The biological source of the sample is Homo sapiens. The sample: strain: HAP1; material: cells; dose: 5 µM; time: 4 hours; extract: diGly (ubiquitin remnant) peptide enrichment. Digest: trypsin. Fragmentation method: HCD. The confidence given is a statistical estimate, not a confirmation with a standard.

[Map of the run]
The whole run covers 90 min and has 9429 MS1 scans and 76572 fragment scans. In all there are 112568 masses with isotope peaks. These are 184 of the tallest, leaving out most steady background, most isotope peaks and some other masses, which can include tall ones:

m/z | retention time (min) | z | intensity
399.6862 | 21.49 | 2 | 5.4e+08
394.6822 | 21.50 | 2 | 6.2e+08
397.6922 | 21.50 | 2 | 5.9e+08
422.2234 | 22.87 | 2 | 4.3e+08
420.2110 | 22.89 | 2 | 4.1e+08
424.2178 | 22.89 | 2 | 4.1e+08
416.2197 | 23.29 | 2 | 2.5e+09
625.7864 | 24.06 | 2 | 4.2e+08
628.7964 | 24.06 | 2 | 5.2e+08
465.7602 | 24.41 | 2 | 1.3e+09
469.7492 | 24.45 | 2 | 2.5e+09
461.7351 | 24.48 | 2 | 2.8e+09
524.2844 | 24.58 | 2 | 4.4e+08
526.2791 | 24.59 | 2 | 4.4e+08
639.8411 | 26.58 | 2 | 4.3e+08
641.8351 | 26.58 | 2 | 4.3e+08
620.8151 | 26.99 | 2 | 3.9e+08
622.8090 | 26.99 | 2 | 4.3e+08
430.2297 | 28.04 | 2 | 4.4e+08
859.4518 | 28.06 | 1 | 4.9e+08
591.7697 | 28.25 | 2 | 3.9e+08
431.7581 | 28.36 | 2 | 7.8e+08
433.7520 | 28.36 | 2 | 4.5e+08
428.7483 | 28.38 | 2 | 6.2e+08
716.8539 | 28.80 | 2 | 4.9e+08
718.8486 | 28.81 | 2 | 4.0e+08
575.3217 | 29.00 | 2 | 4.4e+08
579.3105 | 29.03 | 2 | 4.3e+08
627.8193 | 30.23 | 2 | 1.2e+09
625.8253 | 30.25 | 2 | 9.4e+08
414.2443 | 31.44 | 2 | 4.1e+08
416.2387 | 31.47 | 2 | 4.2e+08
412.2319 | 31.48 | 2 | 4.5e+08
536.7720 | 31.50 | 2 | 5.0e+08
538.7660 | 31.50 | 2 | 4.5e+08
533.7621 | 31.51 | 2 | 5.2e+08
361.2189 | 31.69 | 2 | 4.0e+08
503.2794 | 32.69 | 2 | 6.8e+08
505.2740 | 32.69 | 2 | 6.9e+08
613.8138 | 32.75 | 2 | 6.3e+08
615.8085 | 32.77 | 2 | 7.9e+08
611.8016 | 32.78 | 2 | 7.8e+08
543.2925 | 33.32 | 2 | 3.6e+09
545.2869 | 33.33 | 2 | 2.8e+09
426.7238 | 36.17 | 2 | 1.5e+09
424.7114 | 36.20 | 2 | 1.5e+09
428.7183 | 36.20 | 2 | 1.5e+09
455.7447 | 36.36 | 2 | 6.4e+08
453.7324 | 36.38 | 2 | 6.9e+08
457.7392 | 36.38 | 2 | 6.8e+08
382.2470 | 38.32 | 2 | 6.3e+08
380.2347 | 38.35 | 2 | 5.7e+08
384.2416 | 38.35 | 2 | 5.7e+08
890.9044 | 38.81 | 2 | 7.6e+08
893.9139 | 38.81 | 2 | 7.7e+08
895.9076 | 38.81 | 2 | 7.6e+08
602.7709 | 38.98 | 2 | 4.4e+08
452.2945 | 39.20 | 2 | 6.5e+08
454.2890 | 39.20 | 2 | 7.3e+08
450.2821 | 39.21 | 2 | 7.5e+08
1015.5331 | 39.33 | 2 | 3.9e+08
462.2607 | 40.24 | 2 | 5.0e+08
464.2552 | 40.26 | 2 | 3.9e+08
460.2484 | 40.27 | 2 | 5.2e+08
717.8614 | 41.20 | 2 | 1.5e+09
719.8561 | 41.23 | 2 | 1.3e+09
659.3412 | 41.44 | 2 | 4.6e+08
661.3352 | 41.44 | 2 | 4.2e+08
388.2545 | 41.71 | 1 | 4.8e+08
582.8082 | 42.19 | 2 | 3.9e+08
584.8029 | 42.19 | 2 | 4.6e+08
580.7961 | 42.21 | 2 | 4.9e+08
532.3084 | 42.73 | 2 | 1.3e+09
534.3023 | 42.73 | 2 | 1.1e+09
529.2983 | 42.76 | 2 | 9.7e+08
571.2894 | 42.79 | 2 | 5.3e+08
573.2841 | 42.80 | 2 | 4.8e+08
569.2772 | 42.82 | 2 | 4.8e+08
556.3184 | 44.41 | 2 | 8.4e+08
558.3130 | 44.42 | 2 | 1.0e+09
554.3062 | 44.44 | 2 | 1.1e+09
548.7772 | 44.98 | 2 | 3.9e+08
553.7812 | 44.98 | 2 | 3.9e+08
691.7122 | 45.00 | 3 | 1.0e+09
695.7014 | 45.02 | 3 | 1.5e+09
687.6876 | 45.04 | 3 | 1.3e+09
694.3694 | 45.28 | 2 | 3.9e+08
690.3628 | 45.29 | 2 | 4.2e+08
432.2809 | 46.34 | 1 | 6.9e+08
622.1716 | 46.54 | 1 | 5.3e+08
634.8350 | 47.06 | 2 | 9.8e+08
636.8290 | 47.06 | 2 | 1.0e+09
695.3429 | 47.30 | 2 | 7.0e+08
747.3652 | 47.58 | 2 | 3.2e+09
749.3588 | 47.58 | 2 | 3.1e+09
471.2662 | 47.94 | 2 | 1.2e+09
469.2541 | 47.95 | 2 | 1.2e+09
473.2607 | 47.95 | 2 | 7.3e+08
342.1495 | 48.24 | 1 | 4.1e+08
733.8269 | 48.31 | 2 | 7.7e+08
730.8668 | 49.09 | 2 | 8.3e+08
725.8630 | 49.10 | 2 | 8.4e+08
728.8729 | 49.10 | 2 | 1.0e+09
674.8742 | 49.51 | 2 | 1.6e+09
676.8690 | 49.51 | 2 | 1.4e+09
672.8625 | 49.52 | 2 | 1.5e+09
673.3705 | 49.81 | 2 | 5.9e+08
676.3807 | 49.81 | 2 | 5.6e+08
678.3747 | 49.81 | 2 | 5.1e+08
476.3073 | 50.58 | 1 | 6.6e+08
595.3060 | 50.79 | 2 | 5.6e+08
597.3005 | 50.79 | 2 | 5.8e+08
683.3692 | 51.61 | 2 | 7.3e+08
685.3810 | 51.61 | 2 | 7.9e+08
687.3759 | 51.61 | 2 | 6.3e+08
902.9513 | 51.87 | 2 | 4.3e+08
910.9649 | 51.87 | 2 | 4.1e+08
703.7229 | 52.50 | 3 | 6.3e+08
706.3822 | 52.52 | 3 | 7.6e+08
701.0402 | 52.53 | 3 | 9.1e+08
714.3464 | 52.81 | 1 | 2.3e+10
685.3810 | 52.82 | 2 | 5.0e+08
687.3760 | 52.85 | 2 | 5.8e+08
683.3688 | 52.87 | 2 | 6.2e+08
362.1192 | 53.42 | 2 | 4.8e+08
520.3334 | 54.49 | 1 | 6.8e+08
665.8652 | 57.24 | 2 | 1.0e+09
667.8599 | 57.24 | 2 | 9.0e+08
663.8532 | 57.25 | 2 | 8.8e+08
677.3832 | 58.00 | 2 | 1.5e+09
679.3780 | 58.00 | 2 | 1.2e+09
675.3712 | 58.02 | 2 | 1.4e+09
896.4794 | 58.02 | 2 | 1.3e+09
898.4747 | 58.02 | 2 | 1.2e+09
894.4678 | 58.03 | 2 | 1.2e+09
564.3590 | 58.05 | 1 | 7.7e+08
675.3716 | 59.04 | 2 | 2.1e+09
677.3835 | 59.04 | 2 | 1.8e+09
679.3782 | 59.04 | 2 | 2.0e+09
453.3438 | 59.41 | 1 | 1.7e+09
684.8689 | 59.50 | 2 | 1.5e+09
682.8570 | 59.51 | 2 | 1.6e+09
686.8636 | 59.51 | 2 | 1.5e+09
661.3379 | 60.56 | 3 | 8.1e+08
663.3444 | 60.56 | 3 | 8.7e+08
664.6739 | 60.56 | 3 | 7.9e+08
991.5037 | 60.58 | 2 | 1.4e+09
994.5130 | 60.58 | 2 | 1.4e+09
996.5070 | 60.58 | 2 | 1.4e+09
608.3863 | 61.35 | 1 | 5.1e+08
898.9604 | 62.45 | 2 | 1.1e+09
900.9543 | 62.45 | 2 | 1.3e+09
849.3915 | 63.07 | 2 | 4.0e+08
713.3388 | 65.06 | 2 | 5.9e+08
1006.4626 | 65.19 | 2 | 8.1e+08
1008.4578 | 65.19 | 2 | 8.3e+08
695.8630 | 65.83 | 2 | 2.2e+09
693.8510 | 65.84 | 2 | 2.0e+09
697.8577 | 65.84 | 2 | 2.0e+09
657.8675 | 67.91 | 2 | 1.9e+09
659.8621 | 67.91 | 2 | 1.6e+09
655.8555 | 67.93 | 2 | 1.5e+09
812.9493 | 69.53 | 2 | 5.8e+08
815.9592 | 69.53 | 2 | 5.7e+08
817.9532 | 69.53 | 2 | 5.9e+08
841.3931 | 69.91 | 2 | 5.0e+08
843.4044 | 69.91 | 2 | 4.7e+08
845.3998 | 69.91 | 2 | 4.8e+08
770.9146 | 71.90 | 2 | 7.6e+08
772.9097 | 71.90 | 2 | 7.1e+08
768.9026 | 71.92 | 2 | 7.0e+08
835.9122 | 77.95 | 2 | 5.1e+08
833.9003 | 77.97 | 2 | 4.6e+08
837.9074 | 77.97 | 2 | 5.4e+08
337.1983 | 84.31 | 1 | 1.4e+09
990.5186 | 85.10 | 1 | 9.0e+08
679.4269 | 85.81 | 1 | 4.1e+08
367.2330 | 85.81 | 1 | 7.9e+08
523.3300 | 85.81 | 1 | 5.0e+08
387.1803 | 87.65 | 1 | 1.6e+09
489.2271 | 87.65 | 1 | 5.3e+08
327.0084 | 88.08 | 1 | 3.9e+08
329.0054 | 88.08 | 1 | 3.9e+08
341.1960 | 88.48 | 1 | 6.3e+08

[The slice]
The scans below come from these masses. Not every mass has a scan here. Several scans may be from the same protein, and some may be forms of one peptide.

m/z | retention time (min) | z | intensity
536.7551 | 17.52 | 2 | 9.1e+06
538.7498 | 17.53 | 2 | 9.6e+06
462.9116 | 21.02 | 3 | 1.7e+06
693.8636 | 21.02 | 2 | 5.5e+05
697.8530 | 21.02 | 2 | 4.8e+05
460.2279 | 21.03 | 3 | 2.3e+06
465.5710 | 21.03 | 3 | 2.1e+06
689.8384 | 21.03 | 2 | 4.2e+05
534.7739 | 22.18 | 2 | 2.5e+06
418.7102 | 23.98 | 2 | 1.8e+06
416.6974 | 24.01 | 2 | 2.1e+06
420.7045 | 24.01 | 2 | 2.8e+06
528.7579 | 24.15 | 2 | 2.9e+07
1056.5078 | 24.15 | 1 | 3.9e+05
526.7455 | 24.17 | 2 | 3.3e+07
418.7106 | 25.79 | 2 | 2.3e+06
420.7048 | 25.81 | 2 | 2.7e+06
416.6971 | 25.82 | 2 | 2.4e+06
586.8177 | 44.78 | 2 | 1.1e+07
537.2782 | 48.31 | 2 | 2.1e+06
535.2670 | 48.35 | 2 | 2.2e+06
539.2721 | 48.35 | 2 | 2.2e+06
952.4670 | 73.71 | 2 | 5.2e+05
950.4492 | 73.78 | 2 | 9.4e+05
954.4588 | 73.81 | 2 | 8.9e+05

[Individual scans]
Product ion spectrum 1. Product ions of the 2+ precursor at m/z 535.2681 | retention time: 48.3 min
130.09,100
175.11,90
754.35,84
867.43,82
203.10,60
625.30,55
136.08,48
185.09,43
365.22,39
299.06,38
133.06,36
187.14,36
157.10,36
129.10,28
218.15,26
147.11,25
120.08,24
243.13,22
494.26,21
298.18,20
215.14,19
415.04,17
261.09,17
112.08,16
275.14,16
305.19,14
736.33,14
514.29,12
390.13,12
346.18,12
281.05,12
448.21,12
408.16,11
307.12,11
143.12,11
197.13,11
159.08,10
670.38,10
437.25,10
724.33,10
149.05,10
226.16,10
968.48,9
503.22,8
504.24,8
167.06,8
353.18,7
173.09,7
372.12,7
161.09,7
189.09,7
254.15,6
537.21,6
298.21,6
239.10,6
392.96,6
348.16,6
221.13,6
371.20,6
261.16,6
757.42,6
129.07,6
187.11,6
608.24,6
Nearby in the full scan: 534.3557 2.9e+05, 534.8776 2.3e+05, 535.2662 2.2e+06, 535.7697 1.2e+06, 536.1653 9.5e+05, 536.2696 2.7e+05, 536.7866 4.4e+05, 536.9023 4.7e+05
Explained peaks: 120.08 -> imm(F), 129.10 -> y1-H2O, 130.09 -> y1-NH3, 147.11 -> y1, 175.11 -> a2, 185.09 -> b2-H2O, 187.14 -> internal TL-CO, 197.13 -> internal TL-H2O, 203.10 -> b2, 215.14 -> internal TL, 218.15 -> y2, 243.13 -> internal LE, 261.09 -> internal EM, 298.18 -> b3-H2O, 348.16 -> internal EFA, 365.22 -> y3, 372.12 -> internal EME-H2O, 390.13 -> internal EME, 494.26 -> y4, 503.22 -> internal LEME, 537.21 -> internal EMEF, 625.30 -> y5, 736.33 -> y6-H2O, 754.35 -> y6, 867.43 -> y7, 968.48 -> y8
Peptide call: TTLEMEFAK
Est. probability: 99%
Protein: Rho GTPase-activating protein 45 (ARHGAP45, Q92619)

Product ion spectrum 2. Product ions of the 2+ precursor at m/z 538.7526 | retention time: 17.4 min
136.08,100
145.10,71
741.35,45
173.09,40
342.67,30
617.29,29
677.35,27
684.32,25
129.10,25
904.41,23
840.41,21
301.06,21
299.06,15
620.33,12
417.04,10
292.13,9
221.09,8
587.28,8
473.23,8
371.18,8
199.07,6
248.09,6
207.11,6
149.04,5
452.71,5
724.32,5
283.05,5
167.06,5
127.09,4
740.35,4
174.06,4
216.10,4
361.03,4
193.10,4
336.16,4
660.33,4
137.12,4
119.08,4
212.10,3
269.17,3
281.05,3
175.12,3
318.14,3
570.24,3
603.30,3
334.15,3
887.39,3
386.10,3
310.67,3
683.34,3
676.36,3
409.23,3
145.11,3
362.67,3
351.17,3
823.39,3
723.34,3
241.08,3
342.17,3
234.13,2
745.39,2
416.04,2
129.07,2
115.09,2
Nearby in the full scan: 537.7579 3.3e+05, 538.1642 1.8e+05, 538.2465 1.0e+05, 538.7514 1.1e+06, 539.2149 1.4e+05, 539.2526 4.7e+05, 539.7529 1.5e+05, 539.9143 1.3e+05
Explained peaks: 136.08 -> imm(Y), 137.12 -> y1-H2O, 145.10 -> a2, 173.09 -> b2, 193.10 -> internal YG-CO, 212.10 -> internal PN, 221.09 -> internal YG, 269.17 -> y2, 292.13 -> internal AYG, 310.67 -> y6-CH4SO++, 318.14 -> b3-H2O, 334.15 -> y6-NH3++, 336.16 -> b3, 342.67 -> y6++, 362.67 -> y7-NH3++, 371.18 -> y7++, 452.71 -> y8++, 473.23 -> y4, 570.24 -> y5-NH3, 587.28 -> y5, 620.33 -> y6-CH4SO, 677.35 -> y7-CH4SO, 684.32 -> y6, 724.32 -> y7-NH3, 741.35 -> y7, 840.41 -> y8-CH4SO, 887.39 -> y8-NH3, 904.41 -> y8
Peptide call: TAYGPNGM(+15.99)NK(+8.01)
Est. probability: 99%
Protein: T-complex protein 1 subunit theta (CCT8, P50990)

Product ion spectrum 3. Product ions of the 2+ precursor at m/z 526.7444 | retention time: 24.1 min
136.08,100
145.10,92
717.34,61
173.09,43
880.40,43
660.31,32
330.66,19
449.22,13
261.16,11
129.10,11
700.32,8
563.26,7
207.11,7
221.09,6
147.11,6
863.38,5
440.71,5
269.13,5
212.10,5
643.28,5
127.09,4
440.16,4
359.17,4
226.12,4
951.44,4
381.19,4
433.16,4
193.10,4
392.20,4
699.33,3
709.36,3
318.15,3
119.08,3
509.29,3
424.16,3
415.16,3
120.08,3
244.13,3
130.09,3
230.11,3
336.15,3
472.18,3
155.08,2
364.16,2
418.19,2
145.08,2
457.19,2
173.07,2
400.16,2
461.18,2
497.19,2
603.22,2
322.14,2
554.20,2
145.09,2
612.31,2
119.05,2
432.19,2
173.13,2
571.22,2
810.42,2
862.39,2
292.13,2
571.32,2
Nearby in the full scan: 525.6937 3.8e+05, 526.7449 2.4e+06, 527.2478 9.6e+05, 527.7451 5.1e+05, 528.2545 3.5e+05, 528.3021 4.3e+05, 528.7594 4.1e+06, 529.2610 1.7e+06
Relative to scan 2, this peptide measures about 24.02 Da lighter. Recurring here: scan 2's b2 and b3. Shifted by that mass, divided by the ion's charge: that scan's y4 to 449.22, y5 to 563.26, y6 to 660.31, y6++ to 330.66, y7 to 717.34.
Explained peaks: 129.10 -> y1-H2O, 130.09 -> y1-NH3, 136.08 -> imm(Y), 145.10 -> a2, 147.11 -> y1, 155.08 -> b2-H2O, 173.09 -> b2, 193.10 -> internal YG-CO, 212.10 -> internal PN, 221.09 -> internal YG, 244.13 -> y2-NH3, 261.16 -> y2, 269.13 -> internal GPN, 318.15 -> b3-H2O, 330.66 -> y6++, 336.15 -> b3, 359.17 -> y7++, 392.20 -> y3, 432.19 -> y4-NH3, 440.71 -> y8++, 449.22 -> y4, 563.26 -> y5, 643.28 -> b7-H2O, 660.31 -> y6, 717.34 -> y7, 863.38 -> y8-NH3, 880.40 -> y8, 951.44 -> y9
Peptide call: TAYGPNGMNK
Est. probability: 99%
Protein: T-complex protein 1 subunit theta (CCT8, P50990)

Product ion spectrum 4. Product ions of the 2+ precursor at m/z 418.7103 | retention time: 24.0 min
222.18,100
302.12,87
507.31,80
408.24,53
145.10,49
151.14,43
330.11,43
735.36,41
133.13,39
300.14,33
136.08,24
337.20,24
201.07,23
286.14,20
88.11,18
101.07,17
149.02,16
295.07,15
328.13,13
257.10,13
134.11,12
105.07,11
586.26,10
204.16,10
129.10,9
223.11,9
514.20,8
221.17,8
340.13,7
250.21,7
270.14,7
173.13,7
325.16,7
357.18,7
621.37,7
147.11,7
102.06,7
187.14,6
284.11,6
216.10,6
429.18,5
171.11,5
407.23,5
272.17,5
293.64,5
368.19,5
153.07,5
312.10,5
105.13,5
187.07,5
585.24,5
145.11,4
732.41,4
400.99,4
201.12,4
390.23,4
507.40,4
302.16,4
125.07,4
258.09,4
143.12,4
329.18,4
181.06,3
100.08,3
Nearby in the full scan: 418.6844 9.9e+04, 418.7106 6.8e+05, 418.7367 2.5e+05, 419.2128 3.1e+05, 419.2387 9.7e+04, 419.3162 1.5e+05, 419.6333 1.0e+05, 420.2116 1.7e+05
Explained peaks: 133.13 -> y1-H2O, 134.11 -> y1-NH3, 143.12 -> internal VA-CO, 151.14 -> y1, 171.11 -> internal VA, 187.07 -> internal AD, 204.16 -> y2-H2O, 222.18 -> y2, 286.14 -> internal VAD, 300.14 -> internal C[+125.0477]V-CO, 302.12 -> a2, 312.10 -> b2-H2O, 328.13 -> internal C[+125.0477]V, 330.11 -> b2, 337.20 -> y3, 357.18 -> internal VADA, 368.19 -> y6++, 390.23 -> y4-H2O, 408.24 -> y4, 429.18 -> b3, 507.31 -> y5, 514.20 -> internal C[+125.0477]VAD, 735.36 -> y6
Peptide call: TC[+125.0477]VADAK[+4.0251]
Est. probability: 90%
Protein: Rho GTPase-activating protein 45 (ARHGAP45, Q92619)

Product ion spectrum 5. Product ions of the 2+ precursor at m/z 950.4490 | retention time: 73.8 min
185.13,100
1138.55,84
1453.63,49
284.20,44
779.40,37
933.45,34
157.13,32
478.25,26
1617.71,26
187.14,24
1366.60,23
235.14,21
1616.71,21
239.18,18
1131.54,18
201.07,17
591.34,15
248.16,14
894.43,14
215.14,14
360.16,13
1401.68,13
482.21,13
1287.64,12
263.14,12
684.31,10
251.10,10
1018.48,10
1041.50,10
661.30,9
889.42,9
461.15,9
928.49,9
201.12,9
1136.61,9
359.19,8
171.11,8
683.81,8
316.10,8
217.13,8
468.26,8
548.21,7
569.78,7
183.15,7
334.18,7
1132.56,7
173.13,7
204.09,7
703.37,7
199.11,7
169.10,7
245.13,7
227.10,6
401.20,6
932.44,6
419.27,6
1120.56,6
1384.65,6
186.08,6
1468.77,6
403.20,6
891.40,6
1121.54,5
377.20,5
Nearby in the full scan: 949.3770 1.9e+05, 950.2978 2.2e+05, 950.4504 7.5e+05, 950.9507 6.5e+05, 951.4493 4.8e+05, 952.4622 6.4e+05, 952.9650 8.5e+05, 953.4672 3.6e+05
Explained peaks: 157.13 -> a2, 171.11 -> internal AV, 185.13 -> b2, 187.14 -> internal IT-CO, 215.14 -> internal IT, 217.13 -> internal PF-CO, 235.14 -> internal VY-CO, 245.13 -> internal PF, 248.16 -> y2, 251.10 -> internal YS, 263.14 -> internal VY, 284.20 -> b3, 316.10 -> internal SC[+125.0477], 334.18 -> internal AVY, 359.19 -> y3-H2O, 360.16 -> internal PFD, 377.20 -> y3, 478.25 -> y4, 569.78 -> y10++, 591.34 -> y5, 661.30 -> internal PFDGMI, 683.81 -> y11++, 684.31 -> y11++ isotope, 779.40 -> y7, 894.43 -> y8, 1041.50 -> y9, 1138.55 -> y10, 1366.60 -> y11, 1453.63 -> y12, 1616.71 -> y13, 1617.71 -> y13 isotope
Peptide call: IAVYSC[+125.0477]PFDGMITETK
Est. probability: 90%
Protein: T-complex protein 1 subunit theta (CCT8, P50990)

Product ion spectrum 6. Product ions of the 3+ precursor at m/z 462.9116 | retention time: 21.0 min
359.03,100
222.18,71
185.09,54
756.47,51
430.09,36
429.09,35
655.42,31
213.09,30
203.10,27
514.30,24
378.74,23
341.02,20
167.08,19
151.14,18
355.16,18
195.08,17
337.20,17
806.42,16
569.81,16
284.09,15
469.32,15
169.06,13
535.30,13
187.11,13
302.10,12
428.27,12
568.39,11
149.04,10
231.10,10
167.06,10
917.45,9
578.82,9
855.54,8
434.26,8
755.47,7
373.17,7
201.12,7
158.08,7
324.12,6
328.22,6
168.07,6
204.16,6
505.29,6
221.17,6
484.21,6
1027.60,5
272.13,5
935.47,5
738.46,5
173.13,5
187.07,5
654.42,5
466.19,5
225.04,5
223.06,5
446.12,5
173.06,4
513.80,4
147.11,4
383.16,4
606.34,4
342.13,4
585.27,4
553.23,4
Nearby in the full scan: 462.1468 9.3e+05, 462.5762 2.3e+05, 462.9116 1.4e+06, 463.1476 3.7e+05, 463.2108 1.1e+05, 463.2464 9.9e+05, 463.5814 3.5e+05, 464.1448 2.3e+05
Explained peaks: 151.14 -> y1, 169.06 -> internal EG-H2O, 173.06 -> internal GD, 173.13 -> internal VT-CO, 187.07 -> internal EG, 187.11 -> internal SV, 201.12 -> internal VT, 203.10 -> a2, 204.16 -> y2-H2O, 213.09 -> b2-H2O, 222.18 -> y2, 231.10 -> b2, 272.13 -> internal GDV, 284.09 -> internal EGD-H2O, 302.10 -> internal EGD, 328.22 -> y6++, 337.20 -> y3, 342.13 -> b3-H2O, 373.17 -> internal GDVT, 378.74 -> y7++, 428.27 -> y8++, 434.26 -> internal SVK(+4.03)D, 469.32 -> y4, 505.29 -> y10-H2O++, 514.30 -> y10++, 568.39 -> y5, 569.81 -> y11-H2O++, 578.82 -> y11++, 655.42 -> y6, 738.46 -> y7-H2O, 756.47 -> y7, 855.54 -> y8
Peptide call: ETEGDVTSVK(+4.03)DAK(+4.03)
Est. probability: 99%
Protein: T-complex protein 1 subunit theta (CCT8, P50990)

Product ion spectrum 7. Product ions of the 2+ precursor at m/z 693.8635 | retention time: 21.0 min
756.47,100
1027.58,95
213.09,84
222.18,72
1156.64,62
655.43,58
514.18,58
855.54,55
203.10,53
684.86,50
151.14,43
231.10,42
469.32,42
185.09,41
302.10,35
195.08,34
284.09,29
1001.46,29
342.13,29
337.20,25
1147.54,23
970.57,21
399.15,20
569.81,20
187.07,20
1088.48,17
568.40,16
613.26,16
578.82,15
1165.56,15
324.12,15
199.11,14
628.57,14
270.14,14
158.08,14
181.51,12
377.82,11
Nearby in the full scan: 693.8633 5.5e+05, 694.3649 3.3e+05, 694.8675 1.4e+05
The same neutral mass as scan 6, in a different charge state and at about the same time. Recurring here: scan 6's y2, y3, y4, y5, y6, y7, y8 and y11++.
Explained peaks: 151.14 -> y1, 187.07 -> internal EG, 203.10 -> a2, 213.09 -> b2-H2O, 222.18 -> y2, 231.10 -> b2, 284.09 -> internal EGD-H2O, 302.10 -> internal EGD, 337.20 -> y3, 342.13 -> b3-H2O, 399.15 -> b4-H2O, 469.32 -> y4, 514.18 -> b5-H2O, 568.40 -> y5, 569.81 -> y11-H2O++, 578.82 -> y11++, 655.43 -> y6, 684.86 -> p-H2O++, 756.47 -> y7, 855.54 -> y8, 970.57 -> y9, 1027.58 -> y10, 1147.54 -> b11-H2O, 1156.64 -> y11, 1165.56 -> b11
Peptide call: ETEGDVTSVK(+4.03)DAK(+4.03)
Est. probability: 99%
Protein: T-complex protein 1 subunit theta (CCT8, P50990)

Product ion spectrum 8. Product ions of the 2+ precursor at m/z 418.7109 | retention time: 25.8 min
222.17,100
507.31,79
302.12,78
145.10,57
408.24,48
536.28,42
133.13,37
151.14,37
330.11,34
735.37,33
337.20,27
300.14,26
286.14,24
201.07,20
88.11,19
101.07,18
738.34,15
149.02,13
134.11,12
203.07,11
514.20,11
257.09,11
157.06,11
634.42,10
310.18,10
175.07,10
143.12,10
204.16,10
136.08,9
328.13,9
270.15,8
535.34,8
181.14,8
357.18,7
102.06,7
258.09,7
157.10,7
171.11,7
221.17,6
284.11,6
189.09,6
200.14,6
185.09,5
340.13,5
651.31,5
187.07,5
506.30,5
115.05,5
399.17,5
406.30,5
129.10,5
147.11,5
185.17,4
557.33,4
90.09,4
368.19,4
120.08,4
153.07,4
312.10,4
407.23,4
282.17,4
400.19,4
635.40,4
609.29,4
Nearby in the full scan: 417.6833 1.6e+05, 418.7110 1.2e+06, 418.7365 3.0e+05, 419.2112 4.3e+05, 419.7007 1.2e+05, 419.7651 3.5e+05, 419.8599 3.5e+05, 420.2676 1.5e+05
Same precursor as scan 4, but 2 min later. Recurring here: scan 4's b2, y1, y2, y3, y4, y5, y6 and y6++.
Explained peaks: 133.13 -> y1-H2O, 134.11 -> y1-NH3, 143.12 -> internal VA-CO, 151.14 -> y1, 171.11 -> internal VA, 187.07 -> internal AD, 204.16 -> y2-H2O, 222.17 -> y2, 286.14 -> internal VAD, 300.14 -> internal C[+125.0477]V-CO, 302.12 -> a2, 312.10 -> b2-H2O, 328.13 -> internal C[+125.0477]V, 330.11 -> b2, 337.20 -> y3, 357.18 -> internal VADA, 368.19 -> y6++, 399.17 -> internal C[+125.0477]VA, 408.24 -> y4, 507.31 -> y5, 514.20 -> internal C[+125.0477]VAD, 735.37 -> y6
Peptide call: TC[+125.0477]VADAK[+4.0251]
Est. probability: 90%
Protein: Rho GTPase-activating protein 45 (ARHGAP45, Q92619)

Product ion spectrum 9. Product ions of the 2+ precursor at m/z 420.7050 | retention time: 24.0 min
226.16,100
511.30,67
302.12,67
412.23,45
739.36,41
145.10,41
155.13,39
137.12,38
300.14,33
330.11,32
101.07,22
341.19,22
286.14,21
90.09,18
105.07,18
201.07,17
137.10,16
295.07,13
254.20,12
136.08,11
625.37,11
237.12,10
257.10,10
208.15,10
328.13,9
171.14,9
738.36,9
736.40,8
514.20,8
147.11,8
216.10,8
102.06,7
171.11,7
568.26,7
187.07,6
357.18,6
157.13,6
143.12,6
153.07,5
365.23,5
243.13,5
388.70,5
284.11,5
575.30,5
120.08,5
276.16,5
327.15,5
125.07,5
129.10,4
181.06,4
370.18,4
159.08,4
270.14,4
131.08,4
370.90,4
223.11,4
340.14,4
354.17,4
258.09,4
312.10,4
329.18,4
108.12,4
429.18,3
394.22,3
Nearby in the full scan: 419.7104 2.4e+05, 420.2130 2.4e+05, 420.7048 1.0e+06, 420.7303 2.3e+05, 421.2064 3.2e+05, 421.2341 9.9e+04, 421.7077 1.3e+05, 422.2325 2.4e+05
Relative to scan 8, the neutral mass is about 3.99 Da heavier. The peaks in common include that scan's b2. Moved by the same mass: scan 8's y1 to 155.13, y2 to 226.16, y3 to 341.19, y4 to 412.23, y5 to 511.30.
Explained peaks: 137.12 -> y1-H2O, 143.12 -> internal VA-CO, 155.13 -> y1, 159.08 -> internal AD-CO, 171.11 -> internal VA, 187.07 -> internal AD, 208.15 -> y2-H2O, 226.16 -> y2, 286.14 -> internal VAD, 300.14 -> internal C[+125.0477]V-CO, 302.12 -> a2, 312.10 -> b2-H2O, 328.13 -> internal C[+125.0477]V, 330.11 -> b2, 341.19 -> y3, 357.18 -> internal VADA, 370.18 -> y6++, 394.22 -> y4-H2O, 412.23 -> y4, 429.18 -> b3, 511.30 -> y5, 514.20 -> internal C[+125.0477]VAD, 739.36 -> y6
Peptide call: TC[+125.0477]VADAK[+8.0142]
Est. probability: 90%
Protein: Rho GTPase-activating protein 45 (ARHGAP45, Q92619)

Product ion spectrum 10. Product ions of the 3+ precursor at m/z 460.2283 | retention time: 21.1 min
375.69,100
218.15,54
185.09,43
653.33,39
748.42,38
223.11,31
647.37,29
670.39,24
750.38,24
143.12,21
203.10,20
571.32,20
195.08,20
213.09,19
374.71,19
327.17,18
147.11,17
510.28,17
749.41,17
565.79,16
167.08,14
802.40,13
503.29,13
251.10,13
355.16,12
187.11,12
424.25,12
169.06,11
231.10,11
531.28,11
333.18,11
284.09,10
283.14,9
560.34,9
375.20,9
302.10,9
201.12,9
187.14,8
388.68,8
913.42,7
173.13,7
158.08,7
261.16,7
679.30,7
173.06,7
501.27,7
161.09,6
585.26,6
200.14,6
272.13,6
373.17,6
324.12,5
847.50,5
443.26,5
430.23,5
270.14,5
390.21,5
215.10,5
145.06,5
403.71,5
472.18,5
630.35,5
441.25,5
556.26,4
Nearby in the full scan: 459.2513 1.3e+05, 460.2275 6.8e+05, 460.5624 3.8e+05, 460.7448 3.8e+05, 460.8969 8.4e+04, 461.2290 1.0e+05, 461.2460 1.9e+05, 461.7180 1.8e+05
Compared with scan 7, this peptide measures about 8.05 Da lighter. The peaks in common include that scan's b2. Moved by the same mass: scan 7's y5 to 560.34, y6 to 647.37, y7 to 748.42, y8 to 847.50.
Explained peaks: 147.11 -> y1, 200.14 -> y2-H2O, 201.12 -> y2-NH3, 203.10 -> a2, 213.09 -> b2-H2O, 218.15 -> y2, 231.10 -> b2, 272.13 -> internal GDV, 284.09 -> internal EGD-H2O, 302.10 -> internal EGD, 333.18 -> y3, 373.17 -> internal GDVT, 374.71 -> y7++, 424.25 -> y8++, 430.23 -> internal SVKD, 443.26 -> y4-H2O, 501.27 -> y10-H2O++, 510.28 -> y10++, 560.34 -> y5, 565.79 -> y11-H2O++, 630.35 -> y6-NH3, 647.37 -> y6, 748.42 -> y7, 847.50 -> y8
Peptide call: ETEGDVTSVKDAK
Est. probability: 99%
Protein: T-complex protein 1 subunit theta (CCT8, P50990)

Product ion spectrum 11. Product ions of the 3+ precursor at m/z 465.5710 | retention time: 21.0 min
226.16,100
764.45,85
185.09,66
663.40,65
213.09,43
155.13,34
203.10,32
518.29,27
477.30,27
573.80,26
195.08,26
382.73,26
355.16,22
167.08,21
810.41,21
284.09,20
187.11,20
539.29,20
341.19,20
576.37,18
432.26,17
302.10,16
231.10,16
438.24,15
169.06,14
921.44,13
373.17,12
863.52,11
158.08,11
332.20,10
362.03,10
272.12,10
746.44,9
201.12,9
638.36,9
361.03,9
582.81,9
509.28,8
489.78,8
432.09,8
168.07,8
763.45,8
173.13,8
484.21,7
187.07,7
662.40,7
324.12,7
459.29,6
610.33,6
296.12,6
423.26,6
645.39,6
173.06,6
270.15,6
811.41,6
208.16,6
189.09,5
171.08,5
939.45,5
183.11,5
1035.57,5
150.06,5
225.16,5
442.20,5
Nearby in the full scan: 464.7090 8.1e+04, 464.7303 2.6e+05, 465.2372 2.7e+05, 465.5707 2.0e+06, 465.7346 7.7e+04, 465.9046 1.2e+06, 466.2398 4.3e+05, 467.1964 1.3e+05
Against scan 10, the neutral mass is about 16.03 Da heavier. The peaks in common include scan 10's b2. Shifted by that mass, divided by the ion's charge: scan 10's y5 to 576.37, y6 to 663.40, y7 to 764.45, y7++ to 382.73, y8 to 863.52.
Explained peaks: 155.13 -> y1, 169.06 -> internal EG-H2O, 171.08 -> internal TS-H2O, 173.06 -> internal GD, 173.13 -> internal VT-CO, 183.11 -> internal VT-H2O, 187.07 -> internal EG, 187.11 -> internal SV, 189.09 -> internal TS, 201.12 -> internal VT, 203.10 -> a2, 208.16 -> y2-H2O, 213.09 -> b2-H2O, 226.16 -> y2, 231.10 -> b2, 272.12 -> internal GDV, 284.09 -> internal EGD-H2O, 302.10 -> internal EGD, 332.20 -> y6++, 341.19 -> y3, 373.17 -> internal GDVT, 382.73 -> y7++, 423.26 -> y8-H2O++, 432.26 -> y8++, 459.29 -> y4-H2O, 477.30 -> y4, 489.78 -> y9++, 509.28 -> y10-H2O++, 518.29 -> y10++, 573.80 -> y11-H2O++, 576.37 -> y5, 582.81 -> y11++, 645.39 -> y6-H2O, 663.40 -> y6, 746.44 -> y7-H2O, 764.45 -> y7, 863.52 -> y8, 1035.57 -> y10
Peptide call: ETEGDVTSVK(+8.01)DAK(+8.01)
Est. probability: 99%
Protein: T-complex protein 1 subunit theta (CCT8, P50990)

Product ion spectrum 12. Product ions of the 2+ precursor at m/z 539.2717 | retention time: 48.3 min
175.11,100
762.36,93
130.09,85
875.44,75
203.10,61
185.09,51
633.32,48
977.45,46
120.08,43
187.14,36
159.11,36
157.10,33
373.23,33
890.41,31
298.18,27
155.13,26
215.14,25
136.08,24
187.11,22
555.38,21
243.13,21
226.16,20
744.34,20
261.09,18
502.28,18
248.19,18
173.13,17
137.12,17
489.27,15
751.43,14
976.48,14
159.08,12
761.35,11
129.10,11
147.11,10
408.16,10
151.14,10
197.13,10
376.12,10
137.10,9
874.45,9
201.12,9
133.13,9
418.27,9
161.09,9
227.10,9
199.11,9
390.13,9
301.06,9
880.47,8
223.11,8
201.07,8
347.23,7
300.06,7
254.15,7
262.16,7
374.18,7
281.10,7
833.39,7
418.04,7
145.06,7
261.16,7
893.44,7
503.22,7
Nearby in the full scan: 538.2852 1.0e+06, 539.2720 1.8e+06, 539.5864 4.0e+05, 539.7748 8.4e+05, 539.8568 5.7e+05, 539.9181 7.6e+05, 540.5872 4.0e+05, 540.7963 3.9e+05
Against scan 1, this peptide measures about 8.01 Da heavier. The peaks in common include scan 1's b2. Moved by the same mass: that scan's y2 to 226.16, y3 to 373.23, y4 to 502.28, y5 to 633.32, y6 to 762.36.
Explained peaks: 120.08 -> imm(F), 137.12 -> y1-H2O, 155.13 -> y1, 175.11 -> a2, 185.09 -> b2-H2O, 187.14 -> internal TL-CO, 197.13 -> internal TL-H2O, 203.10 -> b2, 215.14 -> internal TL, 226.16 -> y2, 243.13 -> internal LE, 261.09 -> internal EM, 298.18 -> b3-H2O, 373.23 -> y3, 374.18 -> internal LEM, 390.13 -> internal EME, 408.16 -> internal MEF, 502.28 -> y4, 503.22 -> internal LEME, 633.32 -> y5, 744.34 -> y6-H2O, 762.36 -> y6, 875.44 -> y7
Peptide call: TTLEMEFAK(+8.01)
Est. probability: 99%
Protein: Rho GTPase-activating protein 45 (ARHGAP45, Q92619)

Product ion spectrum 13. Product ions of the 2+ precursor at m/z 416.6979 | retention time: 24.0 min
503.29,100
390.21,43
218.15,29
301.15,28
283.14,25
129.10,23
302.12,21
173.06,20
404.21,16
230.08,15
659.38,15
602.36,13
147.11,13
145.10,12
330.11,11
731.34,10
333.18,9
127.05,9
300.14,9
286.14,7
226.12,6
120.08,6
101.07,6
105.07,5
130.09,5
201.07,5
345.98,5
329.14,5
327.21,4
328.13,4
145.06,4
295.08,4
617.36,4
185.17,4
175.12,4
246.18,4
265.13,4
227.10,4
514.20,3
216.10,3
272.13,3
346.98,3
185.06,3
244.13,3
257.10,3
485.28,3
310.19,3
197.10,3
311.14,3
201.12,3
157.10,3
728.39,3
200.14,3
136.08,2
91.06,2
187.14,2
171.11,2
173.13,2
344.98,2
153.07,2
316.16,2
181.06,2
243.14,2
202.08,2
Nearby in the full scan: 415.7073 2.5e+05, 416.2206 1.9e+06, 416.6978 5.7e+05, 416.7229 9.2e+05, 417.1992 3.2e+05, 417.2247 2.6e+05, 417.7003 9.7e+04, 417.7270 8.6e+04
Compared with scan 4, this peptide measures about 4.02 Da lighter. Recurring here: that scan's b2. Shifted by that mass: scan 4's y1 to 147.11, y2 to 218.15, y3 to 333.18, y4 to 404.21, y6 to 731.34.
Explained peaks: 129.10 -> y1-H2O, 130.09 -> y1-NH3, 147.11 -> y1, 200.14 -> y2-H2O, 201.12 -> y2-NH3, 218.15 -> y2, 286.14 -> internal VAD, 302.12 -> a2, 330.11 -> b2, 333.18 -> y3, 404.21 -> y4, 514.20 -> internal C[+125.0477]VAD, 731.34 -> y6
Peptide call: TC[+125.0477]VADAK
Est. probability: 90%
Protein: Rho GTPase-activating protein 45 (ARHGAP45, Q92619)

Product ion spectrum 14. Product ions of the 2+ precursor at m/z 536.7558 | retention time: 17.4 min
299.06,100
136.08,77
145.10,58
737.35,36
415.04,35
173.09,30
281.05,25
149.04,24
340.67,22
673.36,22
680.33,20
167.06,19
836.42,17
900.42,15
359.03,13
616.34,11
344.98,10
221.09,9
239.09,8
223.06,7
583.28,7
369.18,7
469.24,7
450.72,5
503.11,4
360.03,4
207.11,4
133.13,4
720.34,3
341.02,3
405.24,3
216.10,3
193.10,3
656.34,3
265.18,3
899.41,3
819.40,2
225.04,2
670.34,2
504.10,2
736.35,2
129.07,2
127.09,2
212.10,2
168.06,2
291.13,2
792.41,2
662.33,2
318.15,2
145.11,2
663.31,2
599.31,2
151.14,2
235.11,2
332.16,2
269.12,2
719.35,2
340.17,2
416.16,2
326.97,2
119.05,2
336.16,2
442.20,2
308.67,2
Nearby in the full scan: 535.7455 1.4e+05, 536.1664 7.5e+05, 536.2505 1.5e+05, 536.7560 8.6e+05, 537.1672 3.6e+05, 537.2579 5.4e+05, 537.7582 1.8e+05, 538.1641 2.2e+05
Against scan 2, this peptide measures about 3.99 Da lighter. Recurring here: that scan's b2 and b3. Shifted by that mass, divided by the ion's charge: scan 2's y2 to 265.18, y4 to 469.24, y5 to 583.28, y6 to 680.33, y6++ to 340.67.
Explained peaks: 133.13 -> y1-H2O, 136.08 -> imm(Y), 145.10 -> a2, 151.14 -> y1, 173.09 -> b2, 207.11 -> internal AY-CO, 212.10 -> internal PN, 235.11 -> internal AY, 265.18 -> y2, 269.12 -> internal GPN, 308.67 -> y6-CH4SO++, 318.15 -> b3-H2O, 332.16 -> y6-NH3++, 336.16 -> b3, 340.67 -> y6++, 369.18 -> y7++, 405.24 -> y4-CH4SO, 416.16 -> internal PNGM(+15.99), 442.20 -> y8-NH3++, 450.72 -> y8++, 469.24 -> y4, 583.28 -> y5, 616.34 -> y6-CH4SO, 663.31 -> y6-NH3, 673.36 -> y7-CH4SO, 680.33 -> y6, 720.34 -> y7-NH3, 737.35 -> y7, 836.42 -> y8-CH4SO, 900.42 -> y8
Peptide call: TAYGPNGM(+15.99)NK(+4.03)
Est. probability: 99%
Protein: T-complex protein 1 subunit theta (CCT8, P50990)

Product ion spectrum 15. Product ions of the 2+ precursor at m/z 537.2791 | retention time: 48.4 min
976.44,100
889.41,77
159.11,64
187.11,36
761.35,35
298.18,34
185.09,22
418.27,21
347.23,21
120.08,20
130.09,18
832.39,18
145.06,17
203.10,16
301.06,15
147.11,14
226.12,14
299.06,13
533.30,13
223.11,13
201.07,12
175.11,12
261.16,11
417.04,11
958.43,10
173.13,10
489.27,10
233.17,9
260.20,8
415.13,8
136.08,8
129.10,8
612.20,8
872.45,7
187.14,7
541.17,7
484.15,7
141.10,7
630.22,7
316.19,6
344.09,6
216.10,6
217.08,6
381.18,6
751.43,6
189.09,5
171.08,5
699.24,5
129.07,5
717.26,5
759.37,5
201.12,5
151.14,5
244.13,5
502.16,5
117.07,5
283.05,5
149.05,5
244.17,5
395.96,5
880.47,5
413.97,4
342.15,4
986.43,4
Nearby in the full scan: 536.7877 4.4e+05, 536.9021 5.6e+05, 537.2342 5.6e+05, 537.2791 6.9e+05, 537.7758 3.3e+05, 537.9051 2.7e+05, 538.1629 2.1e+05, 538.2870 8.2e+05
Explained peaks: no assignments
Peptide call: no confident match

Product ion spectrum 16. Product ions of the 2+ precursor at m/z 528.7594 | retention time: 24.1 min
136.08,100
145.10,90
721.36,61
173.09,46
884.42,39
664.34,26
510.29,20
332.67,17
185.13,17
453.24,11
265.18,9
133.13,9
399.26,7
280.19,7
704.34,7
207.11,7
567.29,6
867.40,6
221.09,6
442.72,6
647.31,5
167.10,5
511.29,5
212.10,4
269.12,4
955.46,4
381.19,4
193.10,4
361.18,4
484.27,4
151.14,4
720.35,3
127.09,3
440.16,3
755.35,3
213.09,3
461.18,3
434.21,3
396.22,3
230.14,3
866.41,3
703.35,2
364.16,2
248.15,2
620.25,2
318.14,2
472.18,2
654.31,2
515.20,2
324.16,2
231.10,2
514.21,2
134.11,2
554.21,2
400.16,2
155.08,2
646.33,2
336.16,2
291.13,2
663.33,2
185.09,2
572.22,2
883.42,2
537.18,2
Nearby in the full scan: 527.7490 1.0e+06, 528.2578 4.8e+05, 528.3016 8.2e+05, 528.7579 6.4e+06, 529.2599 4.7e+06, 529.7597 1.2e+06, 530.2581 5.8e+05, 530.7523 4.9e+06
Relative to scan 3, this peptide measures about 4.03 Da heavier. Recurring here: that scan's b2 and b3. Moved by the same mass: scan 3's y1 to 151.14, y2 to 265.18, y3 to 396.22, y4 to 453.24, y5 to 567.29.
Explained peaks: 133.13 -> y1-H2O, 134.11 -> y1-NH3, 136.08 -> imm(Y), 145.10 -> a2, 151.14 -> y1, 155.08 -> b2-H2O, 173.09 -> b2, 193.10 -> internal YG-CO, 212.10 -> internal PN, 221.09 -> internal YG, 248.15 -> y2-NH3, 265.18 -> y2, 269.12 -> internal GPN, 318.14 -> b3-H2O, 324.16 -> y6-NH3++, 332.67 -> y6++, 336.16 -> b3, 361.18 -> y7++, 396.22 -> y3, 400.16 -> internal PNGM, 442.72 -> y8++, 453.24 -> y4, 514.21 -> internal PNGMN, 567.29 -> y5, 647.31 -> y6-NH3, 664.34 -> y6, 704.34 -> y7-NH3, 721.36 -> y7, 867.40 -> y8-NH3, 884.42 -> y8, 955.46 -> y9
Peptide call: TAYGPNGMNK(+4.03)
Est. probability: 99%
Protein: T-complex protein 1 subunit theta (CCT8, P50990)

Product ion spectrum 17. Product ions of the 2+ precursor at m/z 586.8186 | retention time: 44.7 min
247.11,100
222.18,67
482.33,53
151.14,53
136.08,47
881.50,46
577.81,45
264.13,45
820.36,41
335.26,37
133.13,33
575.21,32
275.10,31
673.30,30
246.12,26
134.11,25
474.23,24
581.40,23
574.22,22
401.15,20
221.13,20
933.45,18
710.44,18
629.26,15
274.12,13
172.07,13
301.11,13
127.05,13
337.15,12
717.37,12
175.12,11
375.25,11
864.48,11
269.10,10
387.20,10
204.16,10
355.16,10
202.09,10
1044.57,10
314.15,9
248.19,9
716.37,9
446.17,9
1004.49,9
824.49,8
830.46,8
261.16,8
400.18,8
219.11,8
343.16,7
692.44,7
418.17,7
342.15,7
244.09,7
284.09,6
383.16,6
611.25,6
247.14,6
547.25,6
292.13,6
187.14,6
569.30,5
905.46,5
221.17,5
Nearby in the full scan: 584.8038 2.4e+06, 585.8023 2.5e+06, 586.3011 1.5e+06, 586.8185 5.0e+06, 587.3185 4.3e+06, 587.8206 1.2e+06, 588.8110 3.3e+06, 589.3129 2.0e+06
Explained peaks: 133.13 -> y1-H2O, 134.11 -> y1-NH3, 136.08 -> imm(Y), 151.14 -> y1, 172.07 -> internal GN, 204.16 -> y2-H2O, 222.18 -> y2, 244.09 -> internal NE, 261.16 -> internal FL, 264.13 -> a2, 274.12 -> b2-H2O, 275.10 -> b2-NH3, 292.13 -> b2, 301.11 -> internal GNE, 335.26 -> y3, 400.18 -> internal GNEV, 446.17 -> b4-NH3, 482.33 -> y4, 574.22 -> b5-H2O, 575.21 -> b5-NH3, 577.81 -> p-H2O++, 581.40 -> y5, 673.30 -> b6-H2O, 710.44 -> y6, 820.36 -> b7-H2O, 824.49 -> y7, 864.48 -> y8-NH3, 881.50 -> y8, 933.45 -> b8-H2O, 1004.49 -> b9-H2O, 1044.57 -> y9
Peptide call: QYGNEVFLAK(+4.03)
Est. probability: 99%
Protein: T-complex protein 1 subunit theta (CCT8, P50990)

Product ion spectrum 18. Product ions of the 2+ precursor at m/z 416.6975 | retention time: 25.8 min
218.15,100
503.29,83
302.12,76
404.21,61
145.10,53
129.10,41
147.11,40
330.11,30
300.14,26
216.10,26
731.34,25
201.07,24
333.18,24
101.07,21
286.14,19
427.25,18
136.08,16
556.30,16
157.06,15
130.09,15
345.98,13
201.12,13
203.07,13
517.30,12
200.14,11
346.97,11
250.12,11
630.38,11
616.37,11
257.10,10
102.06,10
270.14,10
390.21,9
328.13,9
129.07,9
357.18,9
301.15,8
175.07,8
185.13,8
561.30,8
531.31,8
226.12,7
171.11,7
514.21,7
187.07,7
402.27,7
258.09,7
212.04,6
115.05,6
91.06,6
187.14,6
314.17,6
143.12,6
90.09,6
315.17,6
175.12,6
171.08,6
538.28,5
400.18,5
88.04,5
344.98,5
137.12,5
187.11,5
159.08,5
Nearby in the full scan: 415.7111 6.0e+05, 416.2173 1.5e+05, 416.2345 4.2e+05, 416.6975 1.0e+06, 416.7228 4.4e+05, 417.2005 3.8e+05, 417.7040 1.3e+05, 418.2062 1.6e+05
Same precursor as scan 13, but 2 min later. Shared peaks include scan 13's b2, y1, y2, y3, y4 and y6.
Explained peaks: 88.04 -> imm(D), 129.10 -> y1-H2O, 130.09 -> y1-NH3, 143.12 -> internal VA-CO, 147.11 -> y1, 159.08 -> internal AD-CO, 171.11 -> internal VA, 187.07 -> internal AD, 200.14 -> y2-H2O, 201.12 -> y2-NH3, 218.15 -> y2, 286.14 -> internal VAD, 300.14 -> internal C[+125.0477]V-CO, 302.12 -> a2, 315.17 -> y3-H2O, 328.13 -> internal C[+125.0477]V, 330.11 -> b2, 333.18 -> y3, 357.18 -> internal VADA, 404.21 -> y4, 503.29 -> y5, 731.34 -> y6
Peptide call: TC[+125.0477]VADAK
Est. probability: 90%
Protein: Rho GTPase-activating protein 45 (ARHGAP45, Q92619)

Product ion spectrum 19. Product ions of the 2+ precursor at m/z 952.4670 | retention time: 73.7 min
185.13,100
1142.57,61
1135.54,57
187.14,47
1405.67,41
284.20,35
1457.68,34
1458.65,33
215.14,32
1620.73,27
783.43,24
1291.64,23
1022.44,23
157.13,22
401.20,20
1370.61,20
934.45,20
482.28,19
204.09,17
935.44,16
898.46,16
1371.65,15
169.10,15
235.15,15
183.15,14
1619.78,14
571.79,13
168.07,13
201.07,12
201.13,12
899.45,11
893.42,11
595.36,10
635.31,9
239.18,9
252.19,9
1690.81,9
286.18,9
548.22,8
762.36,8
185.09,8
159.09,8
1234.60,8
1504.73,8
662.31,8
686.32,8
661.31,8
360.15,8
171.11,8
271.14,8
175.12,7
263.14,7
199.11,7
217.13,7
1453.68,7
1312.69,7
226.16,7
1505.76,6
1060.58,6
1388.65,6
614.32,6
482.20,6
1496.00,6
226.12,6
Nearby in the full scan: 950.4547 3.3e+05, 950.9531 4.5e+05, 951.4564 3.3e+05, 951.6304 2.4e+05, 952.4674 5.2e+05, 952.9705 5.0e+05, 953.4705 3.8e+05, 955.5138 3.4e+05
Compared with scan 5, the neutral mass is about 4.04 Da heavier. Recurring here: scan 5's b2 and b3. Shifted by that mass: scan 5's y4 to 482.28, y5 to 595.36, y7 to 783.43, y8 to 898.46, y10 to 1142.57.
Explained peaks: 157.13 -> a2, 185.13 -> b2, 252.19 -> y2, 284.20 -> b3, 360.15 -> internal PFD, 482.28 -> y4, 548.22 -> internal PFDGM, 571.79 -> y10++, 595.36 -> y5, 762.36 -> b6, 783.43 -> y7, 898.46 -> y8, 1142.57 -> y10, 1370.61 -> y11, 1457.68 -> y12, 1620.73 -> y13
Peptide call: IAVYSC[+125.0477]PFDGMITETK[+4.0251]
Est. probability: 90%
Protein: T-complex protein 1 subunit theta (CCT8, P50990)

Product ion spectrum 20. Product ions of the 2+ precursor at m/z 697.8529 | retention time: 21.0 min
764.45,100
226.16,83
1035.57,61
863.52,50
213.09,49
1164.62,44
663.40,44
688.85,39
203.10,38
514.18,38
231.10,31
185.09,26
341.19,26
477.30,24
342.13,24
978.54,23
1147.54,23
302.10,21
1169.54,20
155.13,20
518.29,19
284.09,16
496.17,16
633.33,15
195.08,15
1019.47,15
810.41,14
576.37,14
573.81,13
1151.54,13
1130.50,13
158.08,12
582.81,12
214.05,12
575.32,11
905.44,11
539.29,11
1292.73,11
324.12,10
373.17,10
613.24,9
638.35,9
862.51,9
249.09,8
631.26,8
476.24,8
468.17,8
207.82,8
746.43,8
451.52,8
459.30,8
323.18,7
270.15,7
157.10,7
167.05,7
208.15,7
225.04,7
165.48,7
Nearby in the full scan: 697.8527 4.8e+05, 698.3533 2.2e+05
Same neutral mass as scan 11, at another charge and at about the same time. The peaks in common include scan 11's y4, y5, y6, y7, y8, y10, y10++ and y11++.
Explained peaks: 155.13 -> y1, 203.10 -> a2, 208.15 -> y2-H2O, 213.09 -> b2-H2O, 226.16 -> y2, 231.10 -> b2, 284.09 -> internal EGD-H2O, 302.10 -> internal EGD, 323.18 -> y3-H2O, 341.19 -> y3, 342.13 -> b3-H2O, 459.30 -> y4-H2O, 477.30 -> y4, 514.18 -> b5-H2O, 518.29 -> y10++, 573.81 -> y11-H2O++, 576.37 -> y5, 582.81 -> y11++, 613.24 -> b6-H2O, 631.26 -> b6, 633.33 -> y12++, 663.40 -> y6, 688.85 -> p-H2O++, 764.45 -> y7, 863.52 -> y8, 978.54 -> y9, 1035.57 -> y10, 1151.54 -> b11-H2O, 1164.62 -> y11, 1169.54 -> b11
Peptide call: ETEGDVTSVK(+8.01)DAK(+8.01)
Est. probability: 99%
Protein: T-complex protein 1 subunit theta (CCT8, P50990)

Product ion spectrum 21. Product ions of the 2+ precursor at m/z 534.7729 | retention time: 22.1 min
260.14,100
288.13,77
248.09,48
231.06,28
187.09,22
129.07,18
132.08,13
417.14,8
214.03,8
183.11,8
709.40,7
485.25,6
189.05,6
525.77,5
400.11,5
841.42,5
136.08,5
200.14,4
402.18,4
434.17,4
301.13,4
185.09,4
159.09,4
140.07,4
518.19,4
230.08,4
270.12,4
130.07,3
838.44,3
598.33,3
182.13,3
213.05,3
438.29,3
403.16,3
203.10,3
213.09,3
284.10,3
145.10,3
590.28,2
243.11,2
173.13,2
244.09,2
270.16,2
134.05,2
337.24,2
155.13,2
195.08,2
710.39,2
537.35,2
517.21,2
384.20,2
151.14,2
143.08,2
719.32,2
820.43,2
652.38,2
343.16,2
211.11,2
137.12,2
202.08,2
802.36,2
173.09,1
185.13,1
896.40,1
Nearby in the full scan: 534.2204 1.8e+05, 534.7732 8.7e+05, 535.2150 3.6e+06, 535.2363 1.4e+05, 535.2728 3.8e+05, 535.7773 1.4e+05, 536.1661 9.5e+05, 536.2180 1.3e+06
Compared with scan 7, this peptide measures about 318.18 Da lighter. Shared peaks include that scan's y1. Shifted by that mass: that scan's y6 to 337.24 (y3 here), y7 to 438.29 (y4 here), y8 to 537.35 (y5 here), y9 to 652.38 (y6 here), y10 to 709.40 (y7 here).
Explained peaks: 151.14 -> y1, 203.10 -> a2, 213.09 -> b2-H2O, 337.24 -> y3, 438.29 -> y4, 537.35 -> y5, 652.38 -> y6, 709.40 -> y7, 820.43 -> y8-H2O, 838.44 -> y8
Peptide call: ETEGDVTSVK(+4.03)
Est. probability: 90%
Protein: T-complex protein 1 subunit theta (CCT8, P50990)

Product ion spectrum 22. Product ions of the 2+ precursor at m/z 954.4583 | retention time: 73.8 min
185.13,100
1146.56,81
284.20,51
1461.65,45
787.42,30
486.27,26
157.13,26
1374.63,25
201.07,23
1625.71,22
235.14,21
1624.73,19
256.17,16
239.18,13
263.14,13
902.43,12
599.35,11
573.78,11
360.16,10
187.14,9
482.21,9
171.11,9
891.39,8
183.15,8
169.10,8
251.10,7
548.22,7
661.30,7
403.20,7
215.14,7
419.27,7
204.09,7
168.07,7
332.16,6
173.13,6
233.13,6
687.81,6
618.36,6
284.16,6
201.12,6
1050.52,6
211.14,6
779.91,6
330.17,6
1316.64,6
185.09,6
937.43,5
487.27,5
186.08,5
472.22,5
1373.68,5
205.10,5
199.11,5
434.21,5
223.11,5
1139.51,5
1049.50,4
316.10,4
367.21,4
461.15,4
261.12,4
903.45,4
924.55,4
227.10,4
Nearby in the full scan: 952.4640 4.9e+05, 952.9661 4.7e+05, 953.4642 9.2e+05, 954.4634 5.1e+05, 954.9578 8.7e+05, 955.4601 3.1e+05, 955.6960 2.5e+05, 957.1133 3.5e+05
Against scan 5, the neutral mass is about 8.02 Da heavier. Shared peaks include scan 5's b2 and b3. Moved by the same mass: scan 5's y2 to 256.17, y4 to 486.27, y5 to 599.35, y7 to 787.42, y8 to 902.43.
Explained peaks: 157.13 -> a2, 171.11 -> internal AV, 185.13 -> b2, 187.14 -> internal IT-CO, 215.14 -> internal IT, 223.11 -> internal YS-CO, 235.14 -> internal VY-CO, 251.10 -> internal YS, 256.17 -> y2, 263.14 -> internal VY, 284.20 -> b3, 316.10 -> internal SC[+125.0477], 360.16 -> internal PFD, 367.21 -> y3-H2O, 486.27 -> y4, 548.22 -> internal PFDGM, 573.78 -> y10++, 599.35 -> y5, 661.30 -> internal PFDGMI, 687.81 -> y11++, 787.42 -> y7, 902.43 -> y8, 1049.50 -> y9, 1146.56 -> y10, 1374.63 -> y11, 1461.65 -> y12, 1624.73 -> y13
Peptide call: IAVYSC[+125.0477]PFDGMITETK[+8.0142]
Est. probability: 90%
Protein: T-complex protein 1 subunit theta (CCT8, P50990)

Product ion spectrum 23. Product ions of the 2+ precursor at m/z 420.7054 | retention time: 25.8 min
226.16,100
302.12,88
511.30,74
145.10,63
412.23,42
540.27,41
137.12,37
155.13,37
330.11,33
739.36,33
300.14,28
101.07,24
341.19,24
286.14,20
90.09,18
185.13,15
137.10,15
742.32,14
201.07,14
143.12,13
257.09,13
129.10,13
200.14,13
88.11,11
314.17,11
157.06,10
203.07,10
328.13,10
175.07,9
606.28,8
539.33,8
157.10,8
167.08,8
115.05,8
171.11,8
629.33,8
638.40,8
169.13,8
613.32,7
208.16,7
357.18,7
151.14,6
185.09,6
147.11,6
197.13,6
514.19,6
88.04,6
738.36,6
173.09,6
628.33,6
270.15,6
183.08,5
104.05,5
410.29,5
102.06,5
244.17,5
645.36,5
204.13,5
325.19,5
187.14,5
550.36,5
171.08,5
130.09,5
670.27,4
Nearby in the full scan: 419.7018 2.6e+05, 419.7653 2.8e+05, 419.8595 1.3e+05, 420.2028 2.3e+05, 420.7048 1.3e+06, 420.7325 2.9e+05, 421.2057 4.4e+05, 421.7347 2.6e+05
Same precursor as scan 9, but 2 min later. The peaks in common include that scan's b2, y1, y2, y3, y4, y5 and y6.
Explained peaks: 88.04 -> imm(D), 137.12 -> y1-H2O, 143.12 -> internal VA-CO, 155.13 -> y1, 171.11 -> internal VA, 208.16 -> y2-H2O, 226.16 -> y2, 286.14 -> internal VAD, 300.14 -> internal C[+125.0477]V-CO, 302.12 -> a2, 328.13 -> internal C[+125.0477]V, 330.11 -> b2, 341.19 -> y3, 357.18 -> internal VADA, 412.23 -> y4, 511.30 -> y5, 514.19 -> internal C[+125.0477]VAD, 739.36 -> y6
Peptide call: TC[+125.0477]VADAK[+8.0142]
Est. probability: 90%
Protein: Rho GTPase-activating protein 45 (ARHGAP45, Q92619)

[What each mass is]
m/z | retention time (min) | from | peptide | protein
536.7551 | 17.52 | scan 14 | TAYGPNGM(+15.99)NK(+4.03) | CCT8
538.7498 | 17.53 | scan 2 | TAYGPNGM(+15.99)NK(+8.01) | CCT8
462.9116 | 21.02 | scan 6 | ETEGDVTSVK(+4.03)DAK(+4.03) | CCT8
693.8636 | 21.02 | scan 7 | ETEGDVTSVK(+4.03)DAK(+4.03) | CCT8
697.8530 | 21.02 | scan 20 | ETEGDVTSVK(+8.01)DAK(+8.01) | CCT8
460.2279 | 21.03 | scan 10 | ETEGDVTSVKDAK | CCT8
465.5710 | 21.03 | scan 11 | ETEGDVTSVK(+8.01)DAK(+8.01) | CCT8
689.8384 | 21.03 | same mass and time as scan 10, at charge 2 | ETEGDVTSVKDAK | CCT8
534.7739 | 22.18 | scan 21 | ETEGDVTSVK(+4.03) | CCT8
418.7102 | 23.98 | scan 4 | TC[+125.0477]VADAK[+4.0251] | ARHGAP45
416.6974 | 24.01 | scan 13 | TC[+125.0477]VADAK | ARHGAP45
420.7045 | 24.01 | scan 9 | TC[+125.0477]VADAK[+8.0142] | ARHGAP45
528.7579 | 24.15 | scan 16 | TAYGPNGMNK(+4.03) | CCT8
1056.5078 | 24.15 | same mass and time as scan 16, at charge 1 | TAYGPNGMNK(+4.03) | CCT8
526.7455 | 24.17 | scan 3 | TAYGPNGMNK | CCT8
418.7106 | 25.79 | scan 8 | TC[+125.0477]VADAK[+4.0251] | ARHGAP45
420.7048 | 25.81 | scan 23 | TC[+125.0477]VADAK[+8.0142] | ARHGAP45
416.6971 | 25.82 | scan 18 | TC[+125.0477]VADAK | ARHGAP45
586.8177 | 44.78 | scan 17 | QYGNEVFLAK(+4.03) | CCT8
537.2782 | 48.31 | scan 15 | unassigned | -
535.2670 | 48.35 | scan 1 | TTLEMEFAK | ARHGAP45
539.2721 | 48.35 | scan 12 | TTLEMEFAK(+8.01) | ARHGAP45
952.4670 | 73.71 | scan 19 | IAVYSC[+125.0477]PFDGMITETK[+4.0251] | CCT8
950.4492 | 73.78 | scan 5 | IAVYSC[+125.0477]PFDGMITETK | CCT8
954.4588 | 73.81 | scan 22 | IAVYSC[+125.0477]PFDGMITETK[+8.0142] | CCT8

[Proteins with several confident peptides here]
- Scans 1, 4, 8, 9, 12, 13, 18 and 23: 2 peptides of Rho GTPase-activating protein 45 (ARHGAP45, Q92619). These scans cover residues 307-315 and 468-474 of its 1136 residues.
- Scans 2, 3, 5, 6, 7, 10, 11, 14, 16, 17, 19, 20, 21 and 22: 5 peptides of T-complex protein 1 subunit theta (CCT8, P50990). These scans cover residues 45-54, 172-181 and 226-254 of its 548 residues.